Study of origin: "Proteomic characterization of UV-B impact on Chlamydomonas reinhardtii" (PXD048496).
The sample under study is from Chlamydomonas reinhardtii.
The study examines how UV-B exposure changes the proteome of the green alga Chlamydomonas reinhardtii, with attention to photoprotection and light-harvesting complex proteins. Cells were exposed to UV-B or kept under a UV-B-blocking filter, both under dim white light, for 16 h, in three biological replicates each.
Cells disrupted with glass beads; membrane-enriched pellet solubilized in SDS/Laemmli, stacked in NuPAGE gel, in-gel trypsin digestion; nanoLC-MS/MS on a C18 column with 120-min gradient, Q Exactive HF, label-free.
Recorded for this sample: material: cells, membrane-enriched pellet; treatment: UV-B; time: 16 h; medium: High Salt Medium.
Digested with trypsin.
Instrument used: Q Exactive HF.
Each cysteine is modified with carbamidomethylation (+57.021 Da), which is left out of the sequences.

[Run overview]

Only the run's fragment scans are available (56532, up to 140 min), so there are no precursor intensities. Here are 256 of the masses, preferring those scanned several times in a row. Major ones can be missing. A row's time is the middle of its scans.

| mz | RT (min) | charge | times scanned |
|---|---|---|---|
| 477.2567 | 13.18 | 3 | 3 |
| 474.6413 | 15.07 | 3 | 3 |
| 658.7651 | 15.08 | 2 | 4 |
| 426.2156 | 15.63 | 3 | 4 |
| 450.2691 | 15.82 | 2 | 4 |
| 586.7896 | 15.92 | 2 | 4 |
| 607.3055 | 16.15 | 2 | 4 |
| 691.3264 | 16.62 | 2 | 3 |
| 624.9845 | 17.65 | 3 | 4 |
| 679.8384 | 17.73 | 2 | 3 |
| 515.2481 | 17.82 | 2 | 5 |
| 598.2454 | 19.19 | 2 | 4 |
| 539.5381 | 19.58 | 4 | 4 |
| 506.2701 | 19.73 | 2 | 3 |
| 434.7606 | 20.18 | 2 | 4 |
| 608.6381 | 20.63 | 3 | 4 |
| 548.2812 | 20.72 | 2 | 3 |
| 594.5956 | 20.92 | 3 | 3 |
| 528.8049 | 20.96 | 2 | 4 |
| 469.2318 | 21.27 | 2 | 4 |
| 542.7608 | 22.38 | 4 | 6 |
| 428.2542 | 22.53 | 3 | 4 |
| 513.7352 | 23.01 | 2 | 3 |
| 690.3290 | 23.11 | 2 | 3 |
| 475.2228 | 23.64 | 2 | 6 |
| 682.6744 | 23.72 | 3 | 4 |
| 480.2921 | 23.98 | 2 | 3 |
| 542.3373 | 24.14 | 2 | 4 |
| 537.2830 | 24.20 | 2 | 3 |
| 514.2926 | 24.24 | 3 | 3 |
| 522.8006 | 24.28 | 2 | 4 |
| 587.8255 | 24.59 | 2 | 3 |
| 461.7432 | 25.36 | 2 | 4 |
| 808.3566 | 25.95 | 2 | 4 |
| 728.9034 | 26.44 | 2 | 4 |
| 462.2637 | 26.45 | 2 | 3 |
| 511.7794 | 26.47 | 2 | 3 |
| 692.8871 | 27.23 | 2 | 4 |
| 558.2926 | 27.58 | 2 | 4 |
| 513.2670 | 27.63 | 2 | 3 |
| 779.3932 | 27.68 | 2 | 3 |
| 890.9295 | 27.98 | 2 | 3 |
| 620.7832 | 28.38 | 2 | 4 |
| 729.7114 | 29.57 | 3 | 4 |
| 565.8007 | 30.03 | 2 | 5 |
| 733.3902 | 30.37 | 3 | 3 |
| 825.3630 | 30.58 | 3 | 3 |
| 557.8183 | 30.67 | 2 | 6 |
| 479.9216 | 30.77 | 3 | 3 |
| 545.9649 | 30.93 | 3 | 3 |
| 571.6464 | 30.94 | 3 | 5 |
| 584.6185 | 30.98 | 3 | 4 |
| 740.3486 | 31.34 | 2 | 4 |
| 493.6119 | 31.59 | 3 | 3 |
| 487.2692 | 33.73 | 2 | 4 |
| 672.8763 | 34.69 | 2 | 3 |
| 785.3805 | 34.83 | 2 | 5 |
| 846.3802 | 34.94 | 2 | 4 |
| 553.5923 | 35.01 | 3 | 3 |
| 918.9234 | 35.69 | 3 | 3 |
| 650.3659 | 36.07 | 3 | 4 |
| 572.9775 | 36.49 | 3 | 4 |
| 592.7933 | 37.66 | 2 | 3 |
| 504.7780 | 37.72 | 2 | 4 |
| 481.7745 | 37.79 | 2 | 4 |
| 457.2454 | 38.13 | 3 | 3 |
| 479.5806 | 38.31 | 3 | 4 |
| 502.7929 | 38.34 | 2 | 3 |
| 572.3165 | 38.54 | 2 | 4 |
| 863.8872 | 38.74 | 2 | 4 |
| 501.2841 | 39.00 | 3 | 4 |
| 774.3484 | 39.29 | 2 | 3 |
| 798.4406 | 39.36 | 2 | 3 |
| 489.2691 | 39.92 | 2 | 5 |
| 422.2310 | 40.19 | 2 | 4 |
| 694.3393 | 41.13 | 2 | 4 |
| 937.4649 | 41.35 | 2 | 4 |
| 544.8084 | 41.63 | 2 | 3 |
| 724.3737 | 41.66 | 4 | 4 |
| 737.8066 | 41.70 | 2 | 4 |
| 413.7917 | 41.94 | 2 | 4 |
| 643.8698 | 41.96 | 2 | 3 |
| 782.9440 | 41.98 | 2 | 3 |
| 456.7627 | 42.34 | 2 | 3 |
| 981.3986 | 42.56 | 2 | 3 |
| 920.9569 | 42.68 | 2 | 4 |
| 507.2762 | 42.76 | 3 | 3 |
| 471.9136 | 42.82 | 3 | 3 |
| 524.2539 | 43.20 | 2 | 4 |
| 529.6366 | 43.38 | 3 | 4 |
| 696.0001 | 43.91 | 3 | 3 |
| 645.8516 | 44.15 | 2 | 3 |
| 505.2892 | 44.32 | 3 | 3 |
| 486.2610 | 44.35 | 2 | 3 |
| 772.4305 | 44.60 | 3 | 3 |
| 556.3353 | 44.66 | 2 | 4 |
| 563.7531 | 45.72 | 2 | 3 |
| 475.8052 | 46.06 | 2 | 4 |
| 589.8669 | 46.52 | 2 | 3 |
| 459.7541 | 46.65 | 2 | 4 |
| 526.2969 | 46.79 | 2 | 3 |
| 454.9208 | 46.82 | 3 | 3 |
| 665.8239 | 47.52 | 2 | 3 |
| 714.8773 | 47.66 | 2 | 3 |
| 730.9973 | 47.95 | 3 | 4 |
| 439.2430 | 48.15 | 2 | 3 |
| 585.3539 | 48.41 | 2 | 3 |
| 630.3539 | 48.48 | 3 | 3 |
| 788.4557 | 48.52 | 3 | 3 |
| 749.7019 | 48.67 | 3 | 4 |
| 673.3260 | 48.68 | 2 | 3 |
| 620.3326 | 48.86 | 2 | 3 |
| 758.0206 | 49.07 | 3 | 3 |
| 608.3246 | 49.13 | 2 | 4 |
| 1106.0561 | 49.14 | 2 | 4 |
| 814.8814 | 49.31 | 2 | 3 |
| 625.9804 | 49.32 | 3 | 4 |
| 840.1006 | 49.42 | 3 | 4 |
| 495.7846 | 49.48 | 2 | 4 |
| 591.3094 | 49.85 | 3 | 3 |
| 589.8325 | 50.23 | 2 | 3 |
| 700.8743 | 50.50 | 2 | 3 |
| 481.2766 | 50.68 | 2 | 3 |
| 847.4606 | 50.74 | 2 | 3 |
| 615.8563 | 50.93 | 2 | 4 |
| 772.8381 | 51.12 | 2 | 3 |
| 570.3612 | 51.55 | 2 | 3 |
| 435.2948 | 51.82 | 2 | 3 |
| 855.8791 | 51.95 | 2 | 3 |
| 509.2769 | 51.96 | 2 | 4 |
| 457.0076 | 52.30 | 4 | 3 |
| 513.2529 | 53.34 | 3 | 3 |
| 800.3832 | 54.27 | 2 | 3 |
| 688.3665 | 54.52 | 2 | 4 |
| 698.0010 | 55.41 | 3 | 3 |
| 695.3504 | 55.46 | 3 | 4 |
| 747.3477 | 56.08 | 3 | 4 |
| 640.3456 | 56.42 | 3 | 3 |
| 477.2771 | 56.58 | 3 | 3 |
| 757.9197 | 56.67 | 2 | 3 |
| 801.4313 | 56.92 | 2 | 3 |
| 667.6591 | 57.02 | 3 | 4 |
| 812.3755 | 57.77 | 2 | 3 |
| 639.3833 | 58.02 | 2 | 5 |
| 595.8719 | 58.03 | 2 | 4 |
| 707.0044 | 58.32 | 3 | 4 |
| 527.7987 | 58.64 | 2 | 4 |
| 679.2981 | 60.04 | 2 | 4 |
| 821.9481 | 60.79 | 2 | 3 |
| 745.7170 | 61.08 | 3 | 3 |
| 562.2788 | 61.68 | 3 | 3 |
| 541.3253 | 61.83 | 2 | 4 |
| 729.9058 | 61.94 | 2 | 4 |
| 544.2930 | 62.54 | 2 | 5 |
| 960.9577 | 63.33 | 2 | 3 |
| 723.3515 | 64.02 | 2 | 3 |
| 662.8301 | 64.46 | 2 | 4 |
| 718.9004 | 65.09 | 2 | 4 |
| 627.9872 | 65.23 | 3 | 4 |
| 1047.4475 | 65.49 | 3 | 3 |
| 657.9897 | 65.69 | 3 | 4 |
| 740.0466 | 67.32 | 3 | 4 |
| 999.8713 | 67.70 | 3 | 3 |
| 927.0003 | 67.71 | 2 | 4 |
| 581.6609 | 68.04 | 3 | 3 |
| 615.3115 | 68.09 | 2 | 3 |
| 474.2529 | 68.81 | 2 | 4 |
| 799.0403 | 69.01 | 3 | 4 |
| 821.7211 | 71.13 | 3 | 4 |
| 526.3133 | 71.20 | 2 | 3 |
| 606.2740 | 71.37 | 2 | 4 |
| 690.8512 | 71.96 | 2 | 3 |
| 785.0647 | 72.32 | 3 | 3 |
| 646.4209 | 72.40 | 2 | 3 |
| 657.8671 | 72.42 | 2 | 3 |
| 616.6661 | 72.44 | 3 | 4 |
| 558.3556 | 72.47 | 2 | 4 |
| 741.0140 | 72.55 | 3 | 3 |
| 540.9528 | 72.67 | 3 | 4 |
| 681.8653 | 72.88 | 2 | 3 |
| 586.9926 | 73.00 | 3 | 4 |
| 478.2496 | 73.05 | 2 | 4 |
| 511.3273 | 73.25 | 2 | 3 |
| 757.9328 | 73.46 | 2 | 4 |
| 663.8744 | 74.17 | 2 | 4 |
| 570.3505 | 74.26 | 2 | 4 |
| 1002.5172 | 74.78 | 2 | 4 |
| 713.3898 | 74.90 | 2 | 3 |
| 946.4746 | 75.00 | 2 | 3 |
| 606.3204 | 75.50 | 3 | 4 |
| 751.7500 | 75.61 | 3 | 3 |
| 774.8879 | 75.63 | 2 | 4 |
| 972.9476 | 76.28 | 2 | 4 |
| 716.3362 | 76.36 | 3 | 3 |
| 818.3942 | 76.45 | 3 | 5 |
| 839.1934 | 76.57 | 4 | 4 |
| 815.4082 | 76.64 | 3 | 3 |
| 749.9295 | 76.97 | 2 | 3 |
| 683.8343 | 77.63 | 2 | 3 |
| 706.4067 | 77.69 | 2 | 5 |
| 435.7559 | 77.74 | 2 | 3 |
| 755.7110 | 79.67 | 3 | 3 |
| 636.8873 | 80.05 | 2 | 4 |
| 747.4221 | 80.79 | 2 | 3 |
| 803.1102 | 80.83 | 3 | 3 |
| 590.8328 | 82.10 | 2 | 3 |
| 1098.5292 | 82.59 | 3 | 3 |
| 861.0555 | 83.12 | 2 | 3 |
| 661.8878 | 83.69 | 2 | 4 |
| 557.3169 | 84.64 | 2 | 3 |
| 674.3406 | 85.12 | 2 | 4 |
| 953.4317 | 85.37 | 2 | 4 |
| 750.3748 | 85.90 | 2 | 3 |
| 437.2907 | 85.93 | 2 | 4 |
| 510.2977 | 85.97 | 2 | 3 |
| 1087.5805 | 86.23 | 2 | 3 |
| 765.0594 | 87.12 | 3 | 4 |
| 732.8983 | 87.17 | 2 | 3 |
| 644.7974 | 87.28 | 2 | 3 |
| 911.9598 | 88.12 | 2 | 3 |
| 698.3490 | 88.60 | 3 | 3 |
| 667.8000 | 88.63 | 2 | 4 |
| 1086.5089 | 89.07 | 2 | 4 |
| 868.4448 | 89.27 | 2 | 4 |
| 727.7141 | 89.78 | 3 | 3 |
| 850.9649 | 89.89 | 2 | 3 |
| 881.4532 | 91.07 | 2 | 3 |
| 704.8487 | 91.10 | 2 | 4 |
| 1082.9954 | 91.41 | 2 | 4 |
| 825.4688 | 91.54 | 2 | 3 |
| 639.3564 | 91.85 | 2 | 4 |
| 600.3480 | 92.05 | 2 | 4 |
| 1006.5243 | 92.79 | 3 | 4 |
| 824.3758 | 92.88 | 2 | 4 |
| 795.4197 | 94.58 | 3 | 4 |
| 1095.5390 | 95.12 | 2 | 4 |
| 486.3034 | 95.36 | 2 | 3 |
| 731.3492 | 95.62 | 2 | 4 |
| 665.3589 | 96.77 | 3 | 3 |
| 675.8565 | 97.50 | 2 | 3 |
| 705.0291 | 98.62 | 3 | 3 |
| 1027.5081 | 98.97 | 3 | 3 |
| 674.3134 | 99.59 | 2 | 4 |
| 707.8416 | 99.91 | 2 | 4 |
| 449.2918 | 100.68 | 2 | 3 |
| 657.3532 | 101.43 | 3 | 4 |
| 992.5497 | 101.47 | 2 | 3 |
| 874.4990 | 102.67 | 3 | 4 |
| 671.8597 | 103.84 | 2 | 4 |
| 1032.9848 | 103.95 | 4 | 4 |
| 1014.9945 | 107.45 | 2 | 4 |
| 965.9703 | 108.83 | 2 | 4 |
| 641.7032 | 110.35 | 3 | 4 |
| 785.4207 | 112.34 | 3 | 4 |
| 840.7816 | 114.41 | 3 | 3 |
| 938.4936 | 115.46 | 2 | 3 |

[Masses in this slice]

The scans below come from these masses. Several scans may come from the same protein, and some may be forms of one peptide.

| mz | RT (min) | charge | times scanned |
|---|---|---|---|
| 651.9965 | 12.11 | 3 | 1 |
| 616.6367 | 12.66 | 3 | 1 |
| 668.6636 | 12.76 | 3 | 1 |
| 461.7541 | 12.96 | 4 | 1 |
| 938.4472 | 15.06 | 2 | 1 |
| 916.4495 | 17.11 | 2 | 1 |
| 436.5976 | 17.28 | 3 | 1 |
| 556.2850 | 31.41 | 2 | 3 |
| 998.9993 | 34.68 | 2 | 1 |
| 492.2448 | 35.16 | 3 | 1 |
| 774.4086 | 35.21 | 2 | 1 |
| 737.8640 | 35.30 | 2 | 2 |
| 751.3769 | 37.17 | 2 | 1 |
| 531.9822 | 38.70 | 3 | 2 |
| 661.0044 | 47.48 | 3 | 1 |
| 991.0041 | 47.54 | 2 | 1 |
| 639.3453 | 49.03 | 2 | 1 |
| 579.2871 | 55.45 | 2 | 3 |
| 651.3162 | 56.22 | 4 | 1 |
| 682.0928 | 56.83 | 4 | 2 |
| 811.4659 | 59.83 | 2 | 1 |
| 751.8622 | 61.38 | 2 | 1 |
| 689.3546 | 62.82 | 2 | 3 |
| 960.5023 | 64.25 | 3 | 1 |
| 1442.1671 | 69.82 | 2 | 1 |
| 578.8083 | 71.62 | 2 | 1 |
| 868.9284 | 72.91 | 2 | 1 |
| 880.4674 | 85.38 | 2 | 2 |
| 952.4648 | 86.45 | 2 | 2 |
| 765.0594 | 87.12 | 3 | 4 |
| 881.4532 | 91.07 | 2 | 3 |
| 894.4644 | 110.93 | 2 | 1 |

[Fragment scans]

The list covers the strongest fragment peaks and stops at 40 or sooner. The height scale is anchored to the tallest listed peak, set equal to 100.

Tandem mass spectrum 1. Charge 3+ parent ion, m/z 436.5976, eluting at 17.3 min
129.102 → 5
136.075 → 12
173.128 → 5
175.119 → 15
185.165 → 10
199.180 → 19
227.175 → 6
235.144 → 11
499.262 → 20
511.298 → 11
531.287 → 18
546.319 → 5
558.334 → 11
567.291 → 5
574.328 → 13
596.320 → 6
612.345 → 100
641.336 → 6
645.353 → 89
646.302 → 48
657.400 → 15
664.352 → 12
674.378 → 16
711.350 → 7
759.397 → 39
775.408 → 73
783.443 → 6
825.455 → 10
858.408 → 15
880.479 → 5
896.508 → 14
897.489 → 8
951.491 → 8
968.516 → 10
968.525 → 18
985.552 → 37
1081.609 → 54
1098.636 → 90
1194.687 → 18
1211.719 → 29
Call: LLLATERPPAAR
Certainty: confident, 99%
Protein: SET domain-containing protein (CHLRE_08g367350v5, A0A2K3DGZ7)
Annotated peaks: y1 = 175.119, y5 = 511.298, y8 = 897.489, y9 = 968.525, y10 = 1081.609, y11 = 1194.687, b2 = 227.175, y9-NH3 = 951.491, b11-H2O^2+ = 558.334, a2 = 199.180

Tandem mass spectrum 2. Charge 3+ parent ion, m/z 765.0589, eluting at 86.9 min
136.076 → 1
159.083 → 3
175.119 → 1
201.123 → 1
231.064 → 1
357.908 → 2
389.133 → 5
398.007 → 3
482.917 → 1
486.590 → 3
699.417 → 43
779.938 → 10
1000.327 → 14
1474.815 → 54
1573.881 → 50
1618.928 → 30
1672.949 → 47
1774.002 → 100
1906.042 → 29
Call: ASDDMTVVPLFFRDPVQISR
Certainty: probable, 90%
Protein: Uncharacterized protein (CHLRE_02g077850v5, A0A2K3E0A7)
Annotated peaks: y1 = 175.119, y6 = 699.417, y12 = 1474.815, y13 = 1573.881, y14 = 1672.949, y15 = 1774.002, b4 = 389.133, TV internal = 201.123

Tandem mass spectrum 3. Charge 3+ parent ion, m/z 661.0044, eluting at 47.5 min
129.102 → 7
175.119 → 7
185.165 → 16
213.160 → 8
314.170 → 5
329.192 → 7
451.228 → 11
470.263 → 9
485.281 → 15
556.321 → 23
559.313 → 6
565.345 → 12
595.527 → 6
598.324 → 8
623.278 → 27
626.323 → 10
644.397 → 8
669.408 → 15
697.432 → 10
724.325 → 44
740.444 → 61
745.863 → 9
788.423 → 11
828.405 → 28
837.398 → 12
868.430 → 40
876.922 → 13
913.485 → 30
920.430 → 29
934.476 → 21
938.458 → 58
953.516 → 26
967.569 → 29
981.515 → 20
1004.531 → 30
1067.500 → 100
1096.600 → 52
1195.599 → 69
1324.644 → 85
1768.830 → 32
Call: IVEALMEKETLTGDEFR
Certainty: confident, 99%
Protein: AAA+ ATPase domain-containing protein (CHLRE_17g720050v5, A8J6C7)
Annotated peaks: y1 = 175.119, y3 = 451.228, y5 = 623.278, y6 = 724.325, y7 = 837.398, y8 = 938.458, y9 = 1067.500, y10 = 1195.599, y11 = 1324.644, y15 = 1768.830, b2 = 213.160, y8-H2O = 920.430, a2 = 185.165, EAL internal = 314.170

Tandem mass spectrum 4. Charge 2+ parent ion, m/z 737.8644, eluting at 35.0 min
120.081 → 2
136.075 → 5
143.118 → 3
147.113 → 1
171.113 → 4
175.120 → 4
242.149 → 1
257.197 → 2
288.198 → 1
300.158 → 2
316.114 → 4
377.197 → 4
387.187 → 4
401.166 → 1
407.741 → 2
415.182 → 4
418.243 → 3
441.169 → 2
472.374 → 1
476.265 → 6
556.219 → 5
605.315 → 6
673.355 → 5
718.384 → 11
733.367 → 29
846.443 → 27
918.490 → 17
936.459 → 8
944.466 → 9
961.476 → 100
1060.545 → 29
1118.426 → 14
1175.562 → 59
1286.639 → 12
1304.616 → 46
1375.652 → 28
Call: VAEDVDLQEVAMR
Certainty: confident, 99%
Protein: AAA+ ATPase domain-containing protein (CHLRE_17g720050v5, A8J6C7)
Annotated peaks: y1 = 175.120, y3 = 377.197, y4 = 476.265, y6 = 733.367, y7 = 846.443, y8 = 961.476, y9 = 1060.545, y10 = 1175.562, y11 = 1304.616, y12 = 1375.652, b2 = 171.113, b3 = 300.158, b4 = 415.182, a2 = 143.118, a4 = 387.187, LQ internal = 242.149, AED internal = 316.114

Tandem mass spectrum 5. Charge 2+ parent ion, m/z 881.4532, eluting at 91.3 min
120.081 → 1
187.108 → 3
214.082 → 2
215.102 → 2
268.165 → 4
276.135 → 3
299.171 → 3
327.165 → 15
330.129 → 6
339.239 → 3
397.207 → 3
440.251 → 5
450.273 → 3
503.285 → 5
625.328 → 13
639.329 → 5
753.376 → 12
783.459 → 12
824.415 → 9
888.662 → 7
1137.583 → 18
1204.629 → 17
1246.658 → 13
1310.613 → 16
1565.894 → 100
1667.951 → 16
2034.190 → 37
Call: [Formyl]-NAIINAAELASYDQIK
Certainty: possible, 40%
Protein: Uncharacterized protein (CHLRE_06g278750v5, A8J1X0), if the peptide is right
Annotated peaks: y4 = 503.285, y6 = 753.376, y7 = 824.415, y10 = 1137.583, b2 = 214.082, b3 = 327.165, b4 = 440.251, b6 = 625.328, a3 = 299.171

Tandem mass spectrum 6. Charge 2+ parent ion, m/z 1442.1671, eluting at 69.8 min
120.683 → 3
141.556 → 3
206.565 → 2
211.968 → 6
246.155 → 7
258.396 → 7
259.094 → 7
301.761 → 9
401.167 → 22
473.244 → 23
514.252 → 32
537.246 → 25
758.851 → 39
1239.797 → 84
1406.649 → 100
Call: AAEELVFGEDEVTSGAASDLQQVSGM[Oxidation]AR
Certainty: possible, 60%
Protein: AAA+ ATPase domain-containing protein (CHLRE_17g720050v5, A8J6C7), if the peptide is right
Annotated peaks: y2 = 246.155, y5 = 537.246, y14 = 1406.649, b4 = 401.167, b5 = 514.252, y5-CH4SO = 473.244, EE internal = 259.094

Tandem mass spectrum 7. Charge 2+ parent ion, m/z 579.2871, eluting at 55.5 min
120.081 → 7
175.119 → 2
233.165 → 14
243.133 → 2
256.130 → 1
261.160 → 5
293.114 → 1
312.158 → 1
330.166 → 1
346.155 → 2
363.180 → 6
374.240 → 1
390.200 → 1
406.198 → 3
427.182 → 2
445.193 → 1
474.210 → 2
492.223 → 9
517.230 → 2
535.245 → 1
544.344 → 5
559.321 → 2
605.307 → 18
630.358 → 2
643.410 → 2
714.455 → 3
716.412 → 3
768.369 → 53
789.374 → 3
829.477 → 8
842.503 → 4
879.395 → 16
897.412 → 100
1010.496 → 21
Call: FLEYLEMGR
Certainty: confident, 99%
Protein: AAA+ ATPase domain-containing protein (CHLRE_17g720050v5, A8J6C7)
Annotated peaks: y1 = 175.119, y3 = 363.180, y4 = 492.223, y5 = 605.307, y6 = 768.369, y7 = 897.412, y8 = 1010.496, b2 = 261.160, b3 = 390.200, y3-NH3 = 346.155, y4-H2O = 474.210, y7-H2O = 879.395, a2 = 233.165, LE internal = 243.133, EY internal = 293.114, LEY internal = 406.198, F immonium = 120.081

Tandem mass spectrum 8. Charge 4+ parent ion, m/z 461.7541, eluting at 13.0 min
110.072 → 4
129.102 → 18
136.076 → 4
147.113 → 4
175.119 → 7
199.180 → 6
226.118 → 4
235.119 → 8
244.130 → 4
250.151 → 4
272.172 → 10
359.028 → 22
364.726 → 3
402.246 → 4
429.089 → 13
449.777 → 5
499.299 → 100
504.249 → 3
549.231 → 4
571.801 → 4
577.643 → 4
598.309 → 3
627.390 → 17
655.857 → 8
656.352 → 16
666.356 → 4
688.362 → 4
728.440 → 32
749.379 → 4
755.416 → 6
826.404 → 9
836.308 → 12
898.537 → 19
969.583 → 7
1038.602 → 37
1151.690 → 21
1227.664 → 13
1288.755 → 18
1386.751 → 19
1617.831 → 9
Call: ILDKM[Oxidation]EEAGLTKPVQR
Certainty: confident, 99%
Protein: ABC transporter domain-containing protein (CHLRE_11g467781v5, A0A2K3D802)
Annotated peaks: y1 = 175.119, y3 = 402.246, y4 = 499.299, y4^2+ = 250.151, y5 = 627.390, y6 = 728.440, y6^2+ = 364.726, y8 = 898.537, y8^2+ = 449.777, y9 = 969.583, y11 = 1227.664, y14 = 1617.831, y15^3+ = 577.643, a2 = 199.180, DK internal = 244.130, LDKM[Oxidation] internal = 504.249

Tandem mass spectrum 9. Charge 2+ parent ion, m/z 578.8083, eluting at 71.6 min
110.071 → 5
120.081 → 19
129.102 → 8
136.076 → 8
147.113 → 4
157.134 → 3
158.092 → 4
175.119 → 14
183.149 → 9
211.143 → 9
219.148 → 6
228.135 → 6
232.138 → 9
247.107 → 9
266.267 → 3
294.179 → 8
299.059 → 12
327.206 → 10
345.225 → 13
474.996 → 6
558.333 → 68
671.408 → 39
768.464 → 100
Call: [Gln->pyro-Glu]-QYNPLNVLGR
Certainty: confident, 99%
Protein: Methyltransferase type 11 domain-containing protein (CHLRE_06g286350v5, A0A2K3DQ49)
Annotated peaks: y1 = 175.119, y2 = 232.138, y3 = 345.225, y5 = 558.333, y6 = 671.408, y7 = 768.464, y1-NH3 = 158.092, a2 = 247.107, PL-CO internal = 183.149, PL internal = 211.143, Y immonium = 136.076

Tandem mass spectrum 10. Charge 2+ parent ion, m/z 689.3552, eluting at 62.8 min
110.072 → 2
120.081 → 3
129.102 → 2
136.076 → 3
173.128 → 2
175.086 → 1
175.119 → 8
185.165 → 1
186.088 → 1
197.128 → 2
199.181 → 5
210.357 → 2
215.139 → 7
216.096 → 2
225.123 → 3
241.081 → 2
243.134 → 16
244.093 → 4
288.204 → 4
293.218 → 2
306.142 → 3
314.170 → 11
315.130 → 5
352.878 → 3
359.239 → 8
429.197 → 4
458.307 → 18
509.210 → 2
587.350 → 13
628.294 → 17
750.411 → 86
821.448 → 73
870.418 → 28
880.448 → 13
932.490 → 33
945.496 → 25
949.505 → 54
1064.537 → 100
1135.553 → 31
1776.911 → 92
Call: [Formyl]-TIADQAYEVALR
Certainty: probable, 90%
Protein: AAA+ ATPase domain-containing protein (CHLRE_17g720050v5, A8J6C7)
Annotated peaks: y1 = 175.119, y2 = 288.204, y3 = 359.239, y4 = 458.307, y5 = 587.350, y6 = 750.411, y7 = 821.448, y8 = 949.505, y9 = 1064.537, b2 = 243.134, b3 = 314.170, b4 = 429.197, b6 = 628.294, y8-NH3 = 932.490, b2-H2O = 225.123, a2 = 215.139, DQ-CO internal = 216.096, DQ internal = 244.093, ADQ internal = 315.130, Y immonium = 136.076

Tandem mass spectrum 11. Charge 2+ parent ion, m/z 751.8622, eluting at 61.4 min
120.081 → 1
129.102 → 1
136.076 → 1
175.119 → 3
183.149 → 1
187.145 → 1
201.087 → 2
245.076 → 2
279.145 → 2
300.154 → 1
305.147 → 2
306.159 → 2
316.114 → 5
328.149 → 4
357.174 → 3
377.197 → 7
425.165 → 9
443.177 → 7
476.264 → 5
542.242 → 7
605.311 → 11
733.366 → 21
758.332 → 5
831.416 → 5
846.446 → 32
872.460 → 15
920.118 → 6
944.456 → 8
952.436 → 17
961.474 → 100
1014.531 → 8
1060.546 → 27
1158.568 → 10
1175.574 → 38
Relative to scan 4, the neutral mass is about 28.00 Da heavier. The peaks in common include that scan's y1, y3, y4, y6, y7, y8, y9 and y10. Shifted by that mass: that scan's b3 to 328.149, b4 to 443.177.
Call: [Formyl]-VAEDVDLQEVAMR
Certainty: probable, 85%
Protein: AAA+ ATPase domain-containing protein (CHLRE_17g720050v5, A8J6C7)
Annotated peaks: y1 = 175.119, y2 = 306.159, y3 = 377.197, y4 = 476.264, y5 = 605.311, y6 = 733.366, y7 = 846.446, y8 = 961.474, y9 = 1060.546, y10 = 1175.574, b3 = 328.149, b4 = 443.177, b5 = 542.242, y8-NH3 = 944.456, b4-H2O = 425.165, a3 = 300.154, AE internal = 201.087, ED internal = 245.076, AED internal = 316.114, DLQ internal = 357.174

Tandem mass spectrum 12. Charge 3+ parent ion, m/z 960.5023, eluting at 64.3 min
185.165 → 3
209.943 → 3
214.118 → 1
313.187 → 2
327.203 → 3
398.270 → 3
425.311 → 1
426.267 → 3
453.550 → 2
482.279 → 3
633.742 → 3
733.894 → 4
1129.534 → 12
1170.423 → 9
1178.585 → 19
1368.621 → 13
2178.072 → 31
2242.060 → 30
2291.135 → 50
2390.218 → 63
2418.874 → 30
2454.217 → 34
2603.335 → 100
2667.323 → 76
Call: none found

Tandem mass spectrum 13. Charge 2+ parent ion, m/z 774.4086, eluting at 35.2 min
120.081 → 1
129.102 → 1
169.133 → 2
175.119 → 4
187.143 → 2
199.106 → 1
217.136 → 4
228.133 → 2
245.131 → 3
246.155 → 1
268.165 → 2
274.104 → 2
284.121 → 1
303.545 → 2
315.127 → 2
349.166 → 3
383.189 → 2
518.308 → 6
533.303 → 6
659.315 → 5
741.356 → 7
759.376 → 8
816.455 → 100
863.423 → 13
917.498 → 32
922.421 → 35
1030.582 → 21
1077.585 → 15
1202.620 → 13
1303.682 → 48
Call: LMTGDLTPSVGTVTR
Certainty: confident, 99%
Protein: ABC transporter domain-containing protein (CHLRE_11g467781v5, A0A2K3D802)
Annotated peaks: y1 = 175.119, y5 = 533.303, y8 = 816.455, y9 = 917.498, y10 = 1030.582, y12 = 1202.620, y13 = 1303.682, b2 = 245.131, a2 = 217.136, TP internal = 199.106, TGD internal = 274.104

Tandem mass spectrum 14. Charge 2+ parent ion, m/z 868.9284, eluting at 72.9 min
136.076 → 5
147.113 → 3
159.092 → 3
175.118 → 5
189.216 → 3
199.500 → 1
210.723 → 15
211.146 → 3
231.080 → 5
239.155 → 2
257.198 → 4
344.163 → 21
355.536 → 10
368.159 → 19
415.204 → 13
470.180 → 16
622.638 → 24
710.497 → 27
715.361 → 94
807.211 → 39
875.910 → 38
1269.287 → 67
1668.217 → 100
Call: [Formyl]-AMLAEYTTIPEENVK
Certainty: possible, 40%
Protein: AAA+ ATPase domain-containing protein (CHLRE_17g720050v5, A8J6C7), if the peptide is right
Annotated peaks: y1 = 147.113, y6 = 715.361, b2 = 231.080, b3 = 344.163, b4 = 415.204, Y immonium = 136.076

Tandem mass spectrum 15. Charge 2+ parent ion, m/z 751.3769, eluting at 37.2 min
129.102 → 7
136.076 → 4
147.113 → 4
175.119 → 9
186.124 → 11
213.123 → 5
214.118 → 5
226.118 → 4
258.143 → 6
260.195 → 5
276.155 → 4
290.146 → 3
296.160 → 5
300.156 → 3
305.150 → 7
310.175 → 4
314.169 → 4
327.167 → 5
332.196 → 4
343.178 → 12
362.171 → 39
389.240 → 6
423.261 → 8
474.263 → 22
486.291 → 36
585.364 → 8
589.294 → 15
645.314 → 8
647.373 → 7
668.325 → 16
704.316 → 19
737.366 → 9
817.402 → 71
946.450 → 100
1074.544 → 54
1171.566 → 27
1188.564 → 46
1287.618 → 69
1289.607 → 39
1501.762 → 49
Call: [Formyl]-AITNKEIDDAIDR
Certainty: probable, 85%
Protein: AAA+ ATPase domain-containing protein (CHLRE_17g720050v5, A8J6C7)
Annotated peaks: y1 = 175.119, y2 = 290.146, y4 = 474.263, y5 = 589.294, y6 = 704.316, y7 = 817.402, y8 = 946.450, y9 = 1074.544, y10 = 1188.564, y11^2+ = 645.314, b2 = 213.123, b3 = 314.169, b6^2+ = 343.178, y10-NH3 = 1171.566, b3-H2O = 296.160, b6-NH3 = 668.325, KE internal = 258.143, DAI internal = 300.156

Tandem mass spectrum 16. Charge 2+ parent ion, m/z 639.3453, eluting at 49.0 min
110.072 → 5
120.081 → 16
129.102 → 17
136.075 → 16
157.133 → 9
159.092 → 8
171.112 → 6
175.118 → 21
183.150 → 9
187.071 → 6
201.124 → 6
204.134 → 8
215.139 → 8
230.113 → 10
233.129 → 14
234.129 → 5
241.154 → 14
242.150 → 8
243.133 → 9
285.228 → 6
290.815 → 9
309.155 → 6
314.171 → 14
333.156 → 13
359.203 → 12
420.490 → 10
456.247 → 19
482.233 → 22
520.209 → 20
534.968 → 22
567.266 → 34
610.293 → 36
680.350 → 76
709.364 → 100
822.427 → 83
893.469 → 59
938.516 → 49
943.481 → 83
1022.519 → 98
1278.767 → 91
Call: AALEALVQSYGR
Certainty: confident, 99%
Protein: Cation efflux protein transmembrane domain-containing protein (CHLRE_06g289150v5, A0A2K3DQA5)
Annotated peaks: y1 = 175.118, y4 = 482.233, y5 = 610.293, y6 = 709.364, y8 = 893.469, y9 = 1022.519, b5 = 456.247, ALE internal = 314.171, Y immonium = 136.075

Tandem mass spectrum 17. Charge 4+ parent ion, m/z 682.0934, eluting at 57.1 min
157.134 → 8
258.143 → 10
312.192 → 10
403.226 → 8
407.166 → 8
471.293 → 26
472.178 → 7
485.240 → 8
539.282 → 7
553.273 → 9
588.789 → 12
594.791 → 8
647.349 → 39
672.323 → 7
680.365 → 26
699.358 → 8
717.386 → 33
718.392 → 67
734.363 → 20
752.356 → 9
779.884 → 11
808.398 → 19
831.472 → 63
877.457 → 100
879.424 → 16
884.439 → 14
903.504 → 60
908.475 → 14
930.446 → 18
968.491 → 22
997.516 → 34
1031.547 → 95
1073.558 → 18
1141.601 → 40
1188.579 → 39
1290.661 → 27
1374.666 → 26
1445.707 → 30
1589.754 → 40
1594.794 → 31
Call: unidentified

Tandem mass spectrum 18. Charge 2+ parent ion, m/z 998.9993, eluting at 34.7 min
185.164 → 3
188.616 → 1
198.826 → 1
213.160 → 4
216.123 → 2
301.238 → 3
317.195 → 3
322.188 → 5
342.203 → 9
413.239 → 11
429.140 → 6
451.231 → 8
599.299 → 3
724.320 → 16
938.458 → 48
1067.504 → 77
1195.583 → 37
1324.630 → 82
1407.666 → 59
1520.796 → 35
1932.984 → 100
Against scan 3, the neutral mass is about 15.99 Da heavier. Recurring here: scan 3's b2, y3, y6, y8, y9, y10 and y11.
Call: IVEALM[Oxidation]EKETLTGDEFR
Certainty: confident, 99%
Protein: AAA+ ATPase domain-containing protein (CHLRE_17g720050v5, A8J6C7)
Annotated peaks: y2 = 322.188, y3 = 451.231, y6 = 724.320, y8 = 938.458, y9 = 1067.504, y10 = 1195.583, y11 = 1324.630, b2 = 213.160, b3 = 342.203, b4 = 413.239, a2 = 185.164

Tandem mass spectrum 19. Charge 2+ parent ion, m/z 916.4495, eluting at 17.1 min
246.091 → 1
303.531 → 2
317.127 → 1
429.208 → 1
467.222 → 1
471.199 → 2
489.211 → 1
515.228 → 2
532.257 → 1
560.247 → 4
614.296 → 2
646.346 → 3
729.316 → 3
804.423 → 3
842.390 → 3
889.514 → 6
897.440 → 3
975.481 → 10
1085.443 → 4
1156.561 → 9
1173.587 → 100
Call: SGVNMAVPTGGSQSNIQGK
Certainty: probable, 90%
Protein: Uncharacterized protein (CHLRE_02g077850v5, A0A2K3E0A7)
Annotated peaks: y6 = 646.346, y10 = 975.481, y12 = 1173.587, b5 = 489.211, b6 = 560.247, y12-NH3 = 1156.561, b5-H2O = 471.199, NM internal = 246.091, NMA internal = 317.127

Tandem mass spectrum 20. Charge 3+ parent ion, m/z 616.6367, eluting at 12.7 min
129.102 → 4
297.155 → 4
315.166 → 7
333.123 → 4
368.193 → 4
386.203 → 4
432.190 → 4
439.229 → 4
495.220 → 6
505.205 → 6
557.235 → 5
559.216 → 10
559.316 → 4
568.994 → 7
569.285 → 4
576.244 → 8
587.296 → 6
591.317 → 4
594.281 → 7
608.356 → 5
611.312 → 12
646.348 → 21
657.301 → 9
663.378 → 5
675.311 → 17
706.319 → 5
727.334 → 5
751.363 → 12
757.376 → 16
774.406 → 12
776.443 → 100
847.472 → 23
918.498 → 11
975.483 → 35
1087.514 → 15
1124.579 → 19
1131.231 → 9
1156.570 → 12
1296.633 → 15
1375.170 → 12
Against scan 19, the neutral mass is about 16.00 Da heavier. Recurring here: that scan's y6 and y10. Shifted by that mass: that scan's b5 to 505.205, b6 to 576.244.
Call: SGVNM[Oxidation]AVPTGGSQSNIQGK
Certainty: probable, 90%
Protein: Uncharacterized protein (CHLRE_02g077850v5, A0A2K3E0A7)
Annotated peaks: y5 = 559.316, y6 = 646.348, y7 = 774.406, y10 = 975.483, y12^2+ = 587.296, b5 = 505.205, b6 = 576.244, b7 = 675.311, y1-H2O = 129.102, y3-NH3 = 315.166, y7-NH3 = 757.376, b6-NH3 = 559.216, b7-CH4SO = 611.312, b7-H2O = 657.301, NM[Oxidation]A internal = 333.123, VNM[Oxidation]A internal = 432.190

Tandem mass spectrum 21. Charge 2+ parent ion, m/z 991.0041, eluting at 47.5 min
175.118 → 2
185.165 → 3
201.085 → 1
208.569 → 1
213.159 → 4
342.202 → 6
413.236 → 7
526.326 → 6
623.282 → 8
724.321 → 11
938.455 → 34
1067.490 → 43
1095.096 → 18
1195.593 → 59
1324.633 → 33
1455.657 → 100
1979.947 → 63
The same neutral mass as scan 3, at another charge and at about the same time. Shared peaks include that scan's b2, y1, y5, y6, y8, y9, y10 and y11.
Call: IVEALMEKETLTGDEFR
Certainty: confident, 99%
Protein: AAA+ ATPase domain-containing protein (CHLRE_17g720050v5, A8J6C7)
Annotated peaks: y1 = 175.118, y5 = 623.282, y6 = 724.321, y8 = 938.455, y9 = 1067.490, y10 = 1195.593, y11 = 1324.633, y12 = 1455.657, b2 = 213.159, b3 = 342.202, b4 = 413.236, b5 = 526.326, a2 = 185.165, EA internal = 201.085

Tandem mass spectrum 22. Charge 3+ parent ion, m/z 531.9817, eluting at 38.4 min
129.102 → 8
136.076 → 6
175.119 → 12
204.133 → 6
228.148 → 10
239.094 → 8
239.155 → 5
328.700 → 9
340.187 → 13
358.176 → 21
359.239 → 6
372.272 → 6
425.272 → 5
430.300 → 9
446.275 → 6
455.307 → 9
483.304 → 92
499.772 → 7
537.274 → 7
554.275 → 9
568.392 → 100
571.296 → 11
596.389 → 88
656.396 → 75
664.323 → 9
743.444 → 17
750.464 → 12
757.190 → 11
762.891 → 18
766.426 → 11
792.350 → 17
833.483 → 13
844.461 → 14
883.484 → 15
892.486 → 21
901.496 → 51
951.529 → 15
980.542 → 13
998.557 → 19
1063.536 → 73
Call: VRVQLPGTSPELLGK
Certainty: confident, 99%
Protein: AAA+ ATPase domain-containing protein (CHLRE_17g720050v5, A8J6C7)
Annotated peaks: y2 = 204.133, y4 = 430.300, y6 = 656.396, y6^2+ = 328.700, y7 = 743.444, y8 = 844.461, y9 = 901.496, y10 = 998.557, y10^2+ = 499.772, b4 = 483.304, b5 = 596.389, b7 = 750.464, y1-H2O = 129.102, y9-H2O = 883.484, y10-H2O = 980.542, b2-NH3 = 239.155, b8-H2O = 833.483, a4 = 455.307, a5 = 568.392, PEL internal = 340.187

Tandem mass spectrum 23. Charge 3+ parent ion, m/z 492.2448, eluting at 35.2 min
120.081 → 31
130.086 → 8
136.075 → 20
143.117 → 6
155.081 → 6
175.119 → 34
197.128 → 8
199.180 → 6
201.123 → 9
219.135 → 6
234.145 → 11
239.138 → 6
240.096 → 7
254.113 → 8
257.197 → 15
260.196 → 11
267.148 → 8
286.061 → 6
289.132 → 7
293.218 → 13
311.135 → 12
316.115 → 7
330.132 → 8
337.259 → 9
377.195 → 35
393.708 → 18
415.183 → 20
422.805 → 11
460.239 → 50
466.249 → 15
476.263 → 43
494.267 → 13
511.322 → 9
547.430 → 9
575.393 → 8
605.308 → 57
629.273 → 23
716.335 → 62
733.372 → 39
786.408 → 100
Same neutral mass as scan 4, at another charge and at about the same time. Shared peaks include scan 4's b4, y1, y3, y4 and y6.
Call: VAEDVDLQEVAMR
Certainty: confident, 99%
Protein: AAA+ ATPase domain-containing protein (CHLRE_17g720050v5, A8J6C7)
Annotated peaks: y1 = 175.119, y3 = 377.195, y4 = 476.263, y5 = 605.308, y6 = 733.372, b4 = 415.183, b6 = 629.273, y2-NH3 = 289.132, y6-NH3 = 716.335, a2 = 143.117, AED internal = 316.115, DVD internal = 330.132

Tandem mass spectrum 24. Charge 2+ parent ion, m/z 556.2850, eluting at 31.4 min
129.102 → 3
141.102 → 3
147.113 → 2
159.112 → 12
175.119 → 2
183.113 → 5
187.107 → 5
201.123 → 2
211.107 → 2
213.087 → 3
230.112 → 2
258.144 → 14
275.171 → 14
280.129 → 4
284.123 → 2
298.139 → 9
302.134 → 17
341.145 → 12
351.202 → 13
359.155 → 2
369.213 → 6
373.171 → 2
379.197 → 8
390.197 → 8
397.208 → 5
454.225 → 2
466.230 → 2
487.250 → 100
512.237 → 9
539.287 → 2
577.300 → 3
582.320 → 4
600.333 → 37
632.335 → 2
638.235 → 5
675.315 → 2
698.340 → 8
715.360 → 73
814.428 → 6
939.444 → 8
Call: [Gln->pyro-Glu]-QVSVDLPDQK
Certainty: confident, 99%
Protein: AAA+ ATPase domain-containing protein (CHLRE_17g720050v5, A8J6C7)
Annotated peaks: y1 = 147.113, y2 = 275.171, y3 = 390.197, y4 = 487.250, y5 = 600.333, y6 = 715.360, y7 = 814.428, b2 = 211.107, b3 = 298.139, b4 = 397.208, b5 = 512.237, y1-H2O = 129.102, y2-NH3 = 258.144, y3-NH3 = 373.171, y5-H2O = 582.320, y6-NH3 = 698.340, b3-H2O = 280.129, b4-H2O = 379.197, a2 = 183.113, a4 = 369.213, VS-CO internal = 159.112, VS internal = 187.107, PD internal = 213.087, SVD-H2O internal = 284.123, SVD internal = 302.134, PDQ internal = 341.145, LPDQ internal = 454.225

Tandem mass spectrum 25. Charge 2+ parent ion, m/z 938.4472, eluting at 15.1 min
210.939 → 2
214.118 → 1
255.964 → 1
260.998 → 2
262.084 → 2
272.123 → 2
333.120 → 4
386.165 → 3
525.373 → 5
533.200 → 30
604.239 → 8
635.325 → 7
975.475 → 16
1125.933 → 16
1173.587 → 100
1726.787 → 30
Call: [Formyl]-SGVNM[Oxidation]AVPTGGSQSNIQGK
Certainty: possible, 40%
Protein: Uncharacterized protein (CHLRE_02g077850v5, A0A2K3E0A7), if the peptide is right
Annotated peaks: y10 = 975.475, y12 = 1173.587, b3 = 272.123, b4 = 386.165, b5 = 533.200, b6 = 604.239, VN internal = 214.118, NM[Oxidation] internal = 262.084, NM[Oxidation]A internal = 333.120

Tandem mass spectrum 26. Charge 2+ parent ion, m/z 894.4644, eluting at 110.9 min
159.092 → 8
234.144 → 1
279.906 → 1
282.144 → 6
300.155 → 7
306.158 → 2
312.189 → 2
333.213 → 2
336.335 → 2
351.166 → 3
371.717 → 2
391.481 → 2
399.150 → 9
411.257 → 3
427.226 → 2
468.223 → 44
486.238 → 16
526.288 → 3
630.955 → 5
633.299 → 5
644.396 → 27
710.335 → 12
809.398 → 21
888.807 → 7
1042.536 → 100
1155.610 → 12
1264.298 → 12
Call: [Formyl]-GLTWFIPGEDPTLVSK
Certainty: possible, 40%
Protein: AAA+ ATPase domain-containing protein (CHLRE_17g720050v5, A8J6C7), if the peptide is right
Annotated peaks: y2 = 234.144, y3 = 333.213, y6 = 644.396, y10 = 1042.536, y11 = 1155.610, b3 = 300.155, b4 = 486.238, b5 = 633.299, b3-H2O = 282.144, b4-H2O = 468.223, PTL internal = 312.189, PGED internal = 399.150, PTLV internal = 411.257, W immonium = 159.092

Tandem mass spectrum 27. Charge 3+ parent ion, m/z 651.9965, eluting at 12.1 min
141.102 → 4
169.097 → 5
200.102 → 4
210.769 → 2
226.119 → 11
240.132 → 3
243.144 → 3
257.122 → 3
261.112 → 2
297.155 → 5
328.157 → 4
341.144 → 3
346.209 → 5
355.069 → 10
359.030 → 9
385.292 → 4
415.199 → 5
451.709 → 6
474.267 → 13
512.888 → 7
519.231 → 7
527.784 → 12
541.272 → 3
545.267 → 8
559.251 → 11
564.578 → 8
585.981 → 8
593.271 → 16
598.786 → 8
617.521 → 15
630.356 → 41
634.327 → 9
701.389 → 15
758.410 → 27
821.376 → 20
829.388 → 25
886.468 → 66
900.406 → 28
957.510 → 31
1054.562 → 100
Call: AAGAAGSSGGAAAPAGAGAGVGAAGAK
Certainty: probable, 90%
Protein: THO complex subunit 2 (CHLRE_12g507700v5, A0A2K3D2S9)
Annotated peaks: y4 = 346.209, y6 = 474.267, y8 = 630.356, y9 = 701.389, y10 = 758.410, y12 = 886.468, y13 = 957.510, y14 = 1054.562, y14^2+ = 527.784, b3 = 200.102, b12 = 829.388, b13 = 900.406, AP-CO internal = 141.102, AP internal = 169.097, PAG internal = 226.119, AAP internal = 240.132, GAAG internal = 257.122, APAG internal = 297.155

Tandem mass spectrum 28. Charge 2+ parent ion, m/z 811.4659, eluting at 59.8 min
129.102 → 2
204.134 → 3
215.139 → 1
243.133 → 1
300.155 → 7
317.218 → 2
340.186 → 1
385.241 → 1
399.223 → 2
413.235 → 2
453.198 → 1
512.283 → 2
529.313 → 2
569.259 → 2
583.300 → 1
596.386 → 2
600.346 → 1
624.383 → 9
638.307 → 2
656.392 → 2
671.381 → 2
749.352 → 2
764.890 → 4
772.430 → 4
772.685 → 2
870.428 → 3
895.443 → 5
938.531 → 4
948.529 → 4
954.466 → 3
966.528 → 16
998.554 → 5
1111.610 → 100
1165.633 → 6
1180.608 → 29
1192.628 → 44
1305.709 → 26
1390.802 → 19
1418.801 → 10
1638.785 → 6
Call: none found

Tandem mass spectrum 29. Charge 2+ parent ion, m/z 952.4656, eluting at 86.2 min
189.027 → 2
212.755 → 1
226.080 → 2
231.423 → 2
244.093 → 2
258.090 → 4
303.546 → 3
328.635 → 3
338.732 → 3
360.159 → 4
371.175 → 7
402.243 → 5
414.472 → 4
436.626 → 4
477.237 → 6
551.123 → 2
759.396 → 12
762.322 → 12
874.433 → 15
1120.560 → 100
Call: ENAPCLVFVDEIDAVGR
Certainty: probable, 90%
Protein: AAA+ ATPase domain-containing protein (CHLRE_17g720050v5, A8J6C7)
Annotated peaks: y4 = 402.243, y7 = 759.396, y8 = 874.433, y10 = 1120.560, b2 = 244.093, b2-H2O = 226.080, PC internal = 258.090, PCL internal = 371.175

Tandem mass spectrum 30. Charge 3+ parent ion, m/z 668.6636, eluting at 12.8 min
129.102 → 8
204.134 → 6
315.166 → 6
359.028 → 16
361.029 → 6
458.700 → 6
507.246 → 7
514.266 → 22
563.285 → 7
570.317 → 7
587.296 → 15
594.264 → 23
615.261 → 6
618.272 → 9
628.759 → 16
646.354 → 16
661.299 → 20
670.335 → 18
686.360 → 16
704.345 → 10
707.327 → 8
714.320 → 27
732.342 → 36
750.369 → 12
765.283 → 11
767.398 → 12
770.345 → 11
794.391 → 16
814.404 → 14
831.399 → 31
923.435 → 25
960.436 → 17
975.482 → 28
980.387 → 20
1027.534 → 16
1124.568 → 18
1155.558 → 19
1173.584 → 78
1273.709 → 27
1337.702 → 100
Call: [Formyl]-KSGVNM[Oxidation]AVPTGGSQSNIQGK
Certainty: unlikely, 25%
Not ruled out: KS[Formyl]GVNM[Oxidation]AVPTGGSQSNIQGK (unlikely, 10%)
The peaks do not settle the modification site.
Protein: Uncharacterized protein (CHLRE_02g077850v5, A0A2K3E0A7), if the peptide is right
Annotated peaks (first sequence): y2 = 204.134, y6 = 646.354, y10 = 975.482, y12 = 1173.584, y12^2+ = 587.296, b5 = 514.266, b6 = 661.299, b7 = 732.342, b8 = 831.399, y3-NH3 = 315.166, y12-H2O = 1155.558, b7-H2O = 714.320, a1 = 129.102

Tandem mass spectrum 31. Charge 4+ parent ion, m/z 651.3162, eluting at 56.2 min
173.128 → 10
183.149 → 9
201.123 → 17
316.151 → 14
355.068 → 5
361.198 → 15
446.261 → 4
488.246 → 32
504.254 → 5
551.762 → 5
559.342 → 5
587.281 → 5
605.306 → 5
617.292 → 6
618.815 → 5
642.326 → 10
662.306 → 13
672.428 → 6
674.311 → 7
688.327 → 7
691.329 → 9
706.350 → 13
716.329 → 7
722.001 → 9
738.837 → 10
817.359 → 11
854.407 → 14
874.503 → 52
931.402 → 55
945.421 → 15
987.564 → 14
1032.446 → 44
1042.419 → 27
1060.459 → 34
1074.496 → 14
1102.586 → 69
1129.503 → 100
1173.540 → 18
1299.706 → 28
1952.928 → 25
Call: EVPIPDHLDIYHLDQEAEPSER
Certainty: probable, 90%
Protein: ABC transporter domain-containing protein (CHLRE_11g467781v5, A0A2K3D802)
Annotated peaks: y4 = 488.246, y5 = 617.292, y6 = 688.327, y7 = 817.359, y8 = 945.421, y9 = 1060.459, y10 = 1173.540, y10^2+ = 587.281, y18^3+ = 722.001, b12-H2O^2+ = 706.350, a2 = 201.123

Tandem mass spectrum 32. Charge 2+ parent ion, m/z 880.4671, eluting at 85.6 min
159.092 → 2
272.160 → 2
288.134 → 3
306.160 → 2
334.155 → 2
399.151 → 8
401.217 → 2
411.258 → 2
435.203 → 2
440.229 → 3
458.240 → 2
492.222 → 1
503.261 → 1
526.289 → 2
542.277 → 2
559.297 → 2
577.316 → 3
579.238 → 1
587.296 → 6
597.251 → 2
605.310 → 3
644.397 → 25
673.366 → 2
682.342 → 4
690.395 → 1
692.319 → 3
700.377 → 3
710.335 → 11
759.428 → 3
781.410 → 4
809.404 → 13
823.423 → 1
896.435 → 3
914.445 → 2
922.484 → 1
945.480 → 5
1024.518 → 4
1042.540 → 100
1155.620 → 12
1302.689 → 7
Call: GLTWFIPGEDPTLVSK
Certainty: probable, 90%
Protein: AAA+ ATPase domain-containing protein (CHLRE_17g720050v5, A8J6C7)
Annotated peaks: y6 = 644.397, y7 = 759.428, y9 = 945.480, y10 = 1042.540, y11 = 1155.620, y12 = 1302.689, b3 = 272.160, b4 = 458.240, b5 = 605.310, y10-H2O = 1024.518, b4-H2O = 440.229, b5-H2O = 587.296, b6-H2O = 700.377, a5 = 577.316, TW internal = 288.134, WF-CO internal = 306.160, WF internal = 334.155, PGED internal = 399.151, LTW internal = 401.217, PTLV internal = 411.258, TWF internal = 435.203, PGEDPT internal = 597.251, W immonium = 159.092

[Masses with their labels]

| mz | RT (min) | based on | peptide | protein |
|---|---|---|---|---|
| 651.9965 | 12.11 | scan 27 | AAGAAGSSGGAAAPAGAGAGVGAAGAK | THO complex subunit 2 (A0A2K3D2S9) |
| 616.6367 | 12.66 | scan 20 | SGVNM[Oxidation]AVPTGGSQSNIQGK | Uncharacterized protein (A0A2K3E0A7) |
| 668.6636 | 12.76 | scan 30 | [Formyl]-KSGVNM[Oxidation]AVPTGGSQSNIQGK (only a guess) | Uncharacterized protein (A0A2K3E0A7), if the peptide is right |
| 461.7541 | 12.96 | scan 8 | ILDKM[Oxidation]EEAGLTKPVQR | ABC transporter domain-containing protein (A0A2K3D802) |
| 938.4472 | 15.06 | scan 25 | [Formyl]-SGVNM[Oxidation]AVPTGGSQSNIQGK (only a guess) | Uncharacterized protein (A0A2K3E0A7), if the peptide is right |
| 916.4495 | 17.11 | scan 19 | SGVNMAVPTGGSQSNIQGK | Uncharacterized protein (A0A2K3E0A7) |
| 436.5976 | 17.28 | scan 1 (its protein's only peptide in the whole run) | LLLATERPPAAR | SET domain-containing protein (A0A2K3DGZ7) (rests on one peptide) |
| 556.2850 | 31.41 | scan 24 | [Gln->pyro-Glu]-QVSVDLPDQK | AAA+ ATPase domain-containing protein (A8J6C7) |
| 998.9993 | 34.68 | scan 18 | IVEALM[Oxidation]EKETLTGDEFR | AAA+ ATPase domain-containing protein (A8J6C7) |
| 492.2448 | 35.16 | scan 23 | VAEDVDLQEVAMR | AAA+ ATPase domain-containing protein (A8J6C7) |
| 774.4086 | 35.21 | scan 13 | LMTGDLTPSVGTVTR | ABC transporter domain-containing protein (A0A2K3D802) |
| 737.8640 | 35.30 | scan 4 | VAEDVDLQEVAMR | AAA+ ATPase domain-containing protein (A8J6C7) |
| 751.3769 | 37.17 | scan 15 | [Formyl]-AITNKEIDDAIDR | AAA+ ATPase domain-containing protein (A8J6C7) |
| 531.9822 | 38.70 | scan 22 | VRVQLPGTSPELLGK | AAA+ ATPase domain-containing protein (A8J6C7) |
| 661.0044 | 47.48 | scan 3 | IVEALMEKETLTGDEFR | AAA+ ATPase domain-containing protein (A8J6C7) |
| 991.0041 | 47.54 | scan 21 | IVEALMEKETLTGDEFR | AAA+ ATPase domain-containing protein (A8J6C7) |
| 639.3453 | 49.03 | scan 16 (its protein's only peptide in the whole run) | AALEALVQSYGR | Cation efflux protein transmembrane domain-containing protein (A0A2K3DQA5) (rests on one peptide) |
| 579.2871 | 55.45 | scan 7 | FLEYLEMGR | AAA+ ATPase domain-containing protein (A8J6C7) |
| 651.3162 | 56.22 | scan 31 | EVPIPDHLDIYHLDQEAEPSER | ABC transporter domain-containing protein (A0A2K3D802) |
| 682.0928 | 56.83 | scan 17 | unknown | - |
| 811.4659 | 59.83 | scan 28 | unknown | - |
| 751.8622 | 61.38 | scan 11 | [Formyl]-VAEDVDLQEVAMR | AAA+ ATPase domain-containing protein (A8J6C7) |
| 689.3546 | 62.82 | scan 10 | [Formyl]-TIADQAYEVALR | AAA+ ATPase domain-containing protein (A8J6C7) |
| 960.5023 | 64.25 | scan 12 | unknown | - |
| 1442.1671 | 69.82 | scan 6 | AAEELVFGEDEVTSGAASDLQQVSGM[Oxidation]AR (uncertain) | AAA+ ATPase domain-containing protein (A8J6C7), if the peptide is right |
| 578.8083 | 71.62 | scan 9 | [Gln->pyro-Glu]-QYNPLNVLGR | Methyltransferase type 11 domain-containing protein (A0A2K3DQ49) |
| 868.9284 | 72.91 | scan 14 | [Formyl]-AMLAEYTTIPEENVK (only a guess) | AAA+ ATPase domain-containing protein (A8J6C7), if the peptide is right |
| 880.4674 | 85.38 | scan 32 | GLTWFIPGEDPTLVSK | AAA+ ATPase domain-containing protein (A8J6C7) |
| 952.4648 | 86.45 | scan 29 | ENAPCLVFVDEIDAVGR | AAA+ ATPase domain-containing protein (A8J6C7) |
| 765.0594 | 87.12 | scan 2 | ASDDMTVVPLFFRDPVQISR | Uncharacterized protein (A0A2K3E0A7) |
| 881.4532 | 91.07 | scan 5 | [Formyl]-NAIINAAELASYDQIK (only a guess) | Uncharacterized protein (A8J1X0), if the peptide is right |
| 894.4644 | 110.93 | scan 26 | [Formyl]-GLTWFIPGEDPTLVSK (only a guess) | AAA+ ATPase domain-containing protein (A8J6C7), if the peptide is right |

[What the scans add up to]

- Scans 2, 19 and 20: 2 peptides of Uncharacterized protein (CHLRE_02g077850v5, A0A2K3E0A7). These scans cover residues 634-653 and 712-730 of its 783 residues. Scans 25 and 30 may belong here too.
- Scans 3, 4, 7, 10, 11, 15, 18, 21, 22, 23, 24, 29 and 32: 9 peptides of AAA+ ATPase domain-containing protein (CHLRE_17g720050v5, A8J6C7). These scans cover residues 86-94, 123-137, 306-322, 380-389, 404-416, 443-455, 507-522, 614-625 and 637-653 of its 689 residues. Scans 6, 14 and 26 may belong here too.
- Scans 8, 13 and 31: 3 peptides of ABC transporter domain-containing protein (CHLRE_11g467781v5, A0A2K3D802). These scans cover residues 116-137, 344-359 and 425-439 of its 605 residues.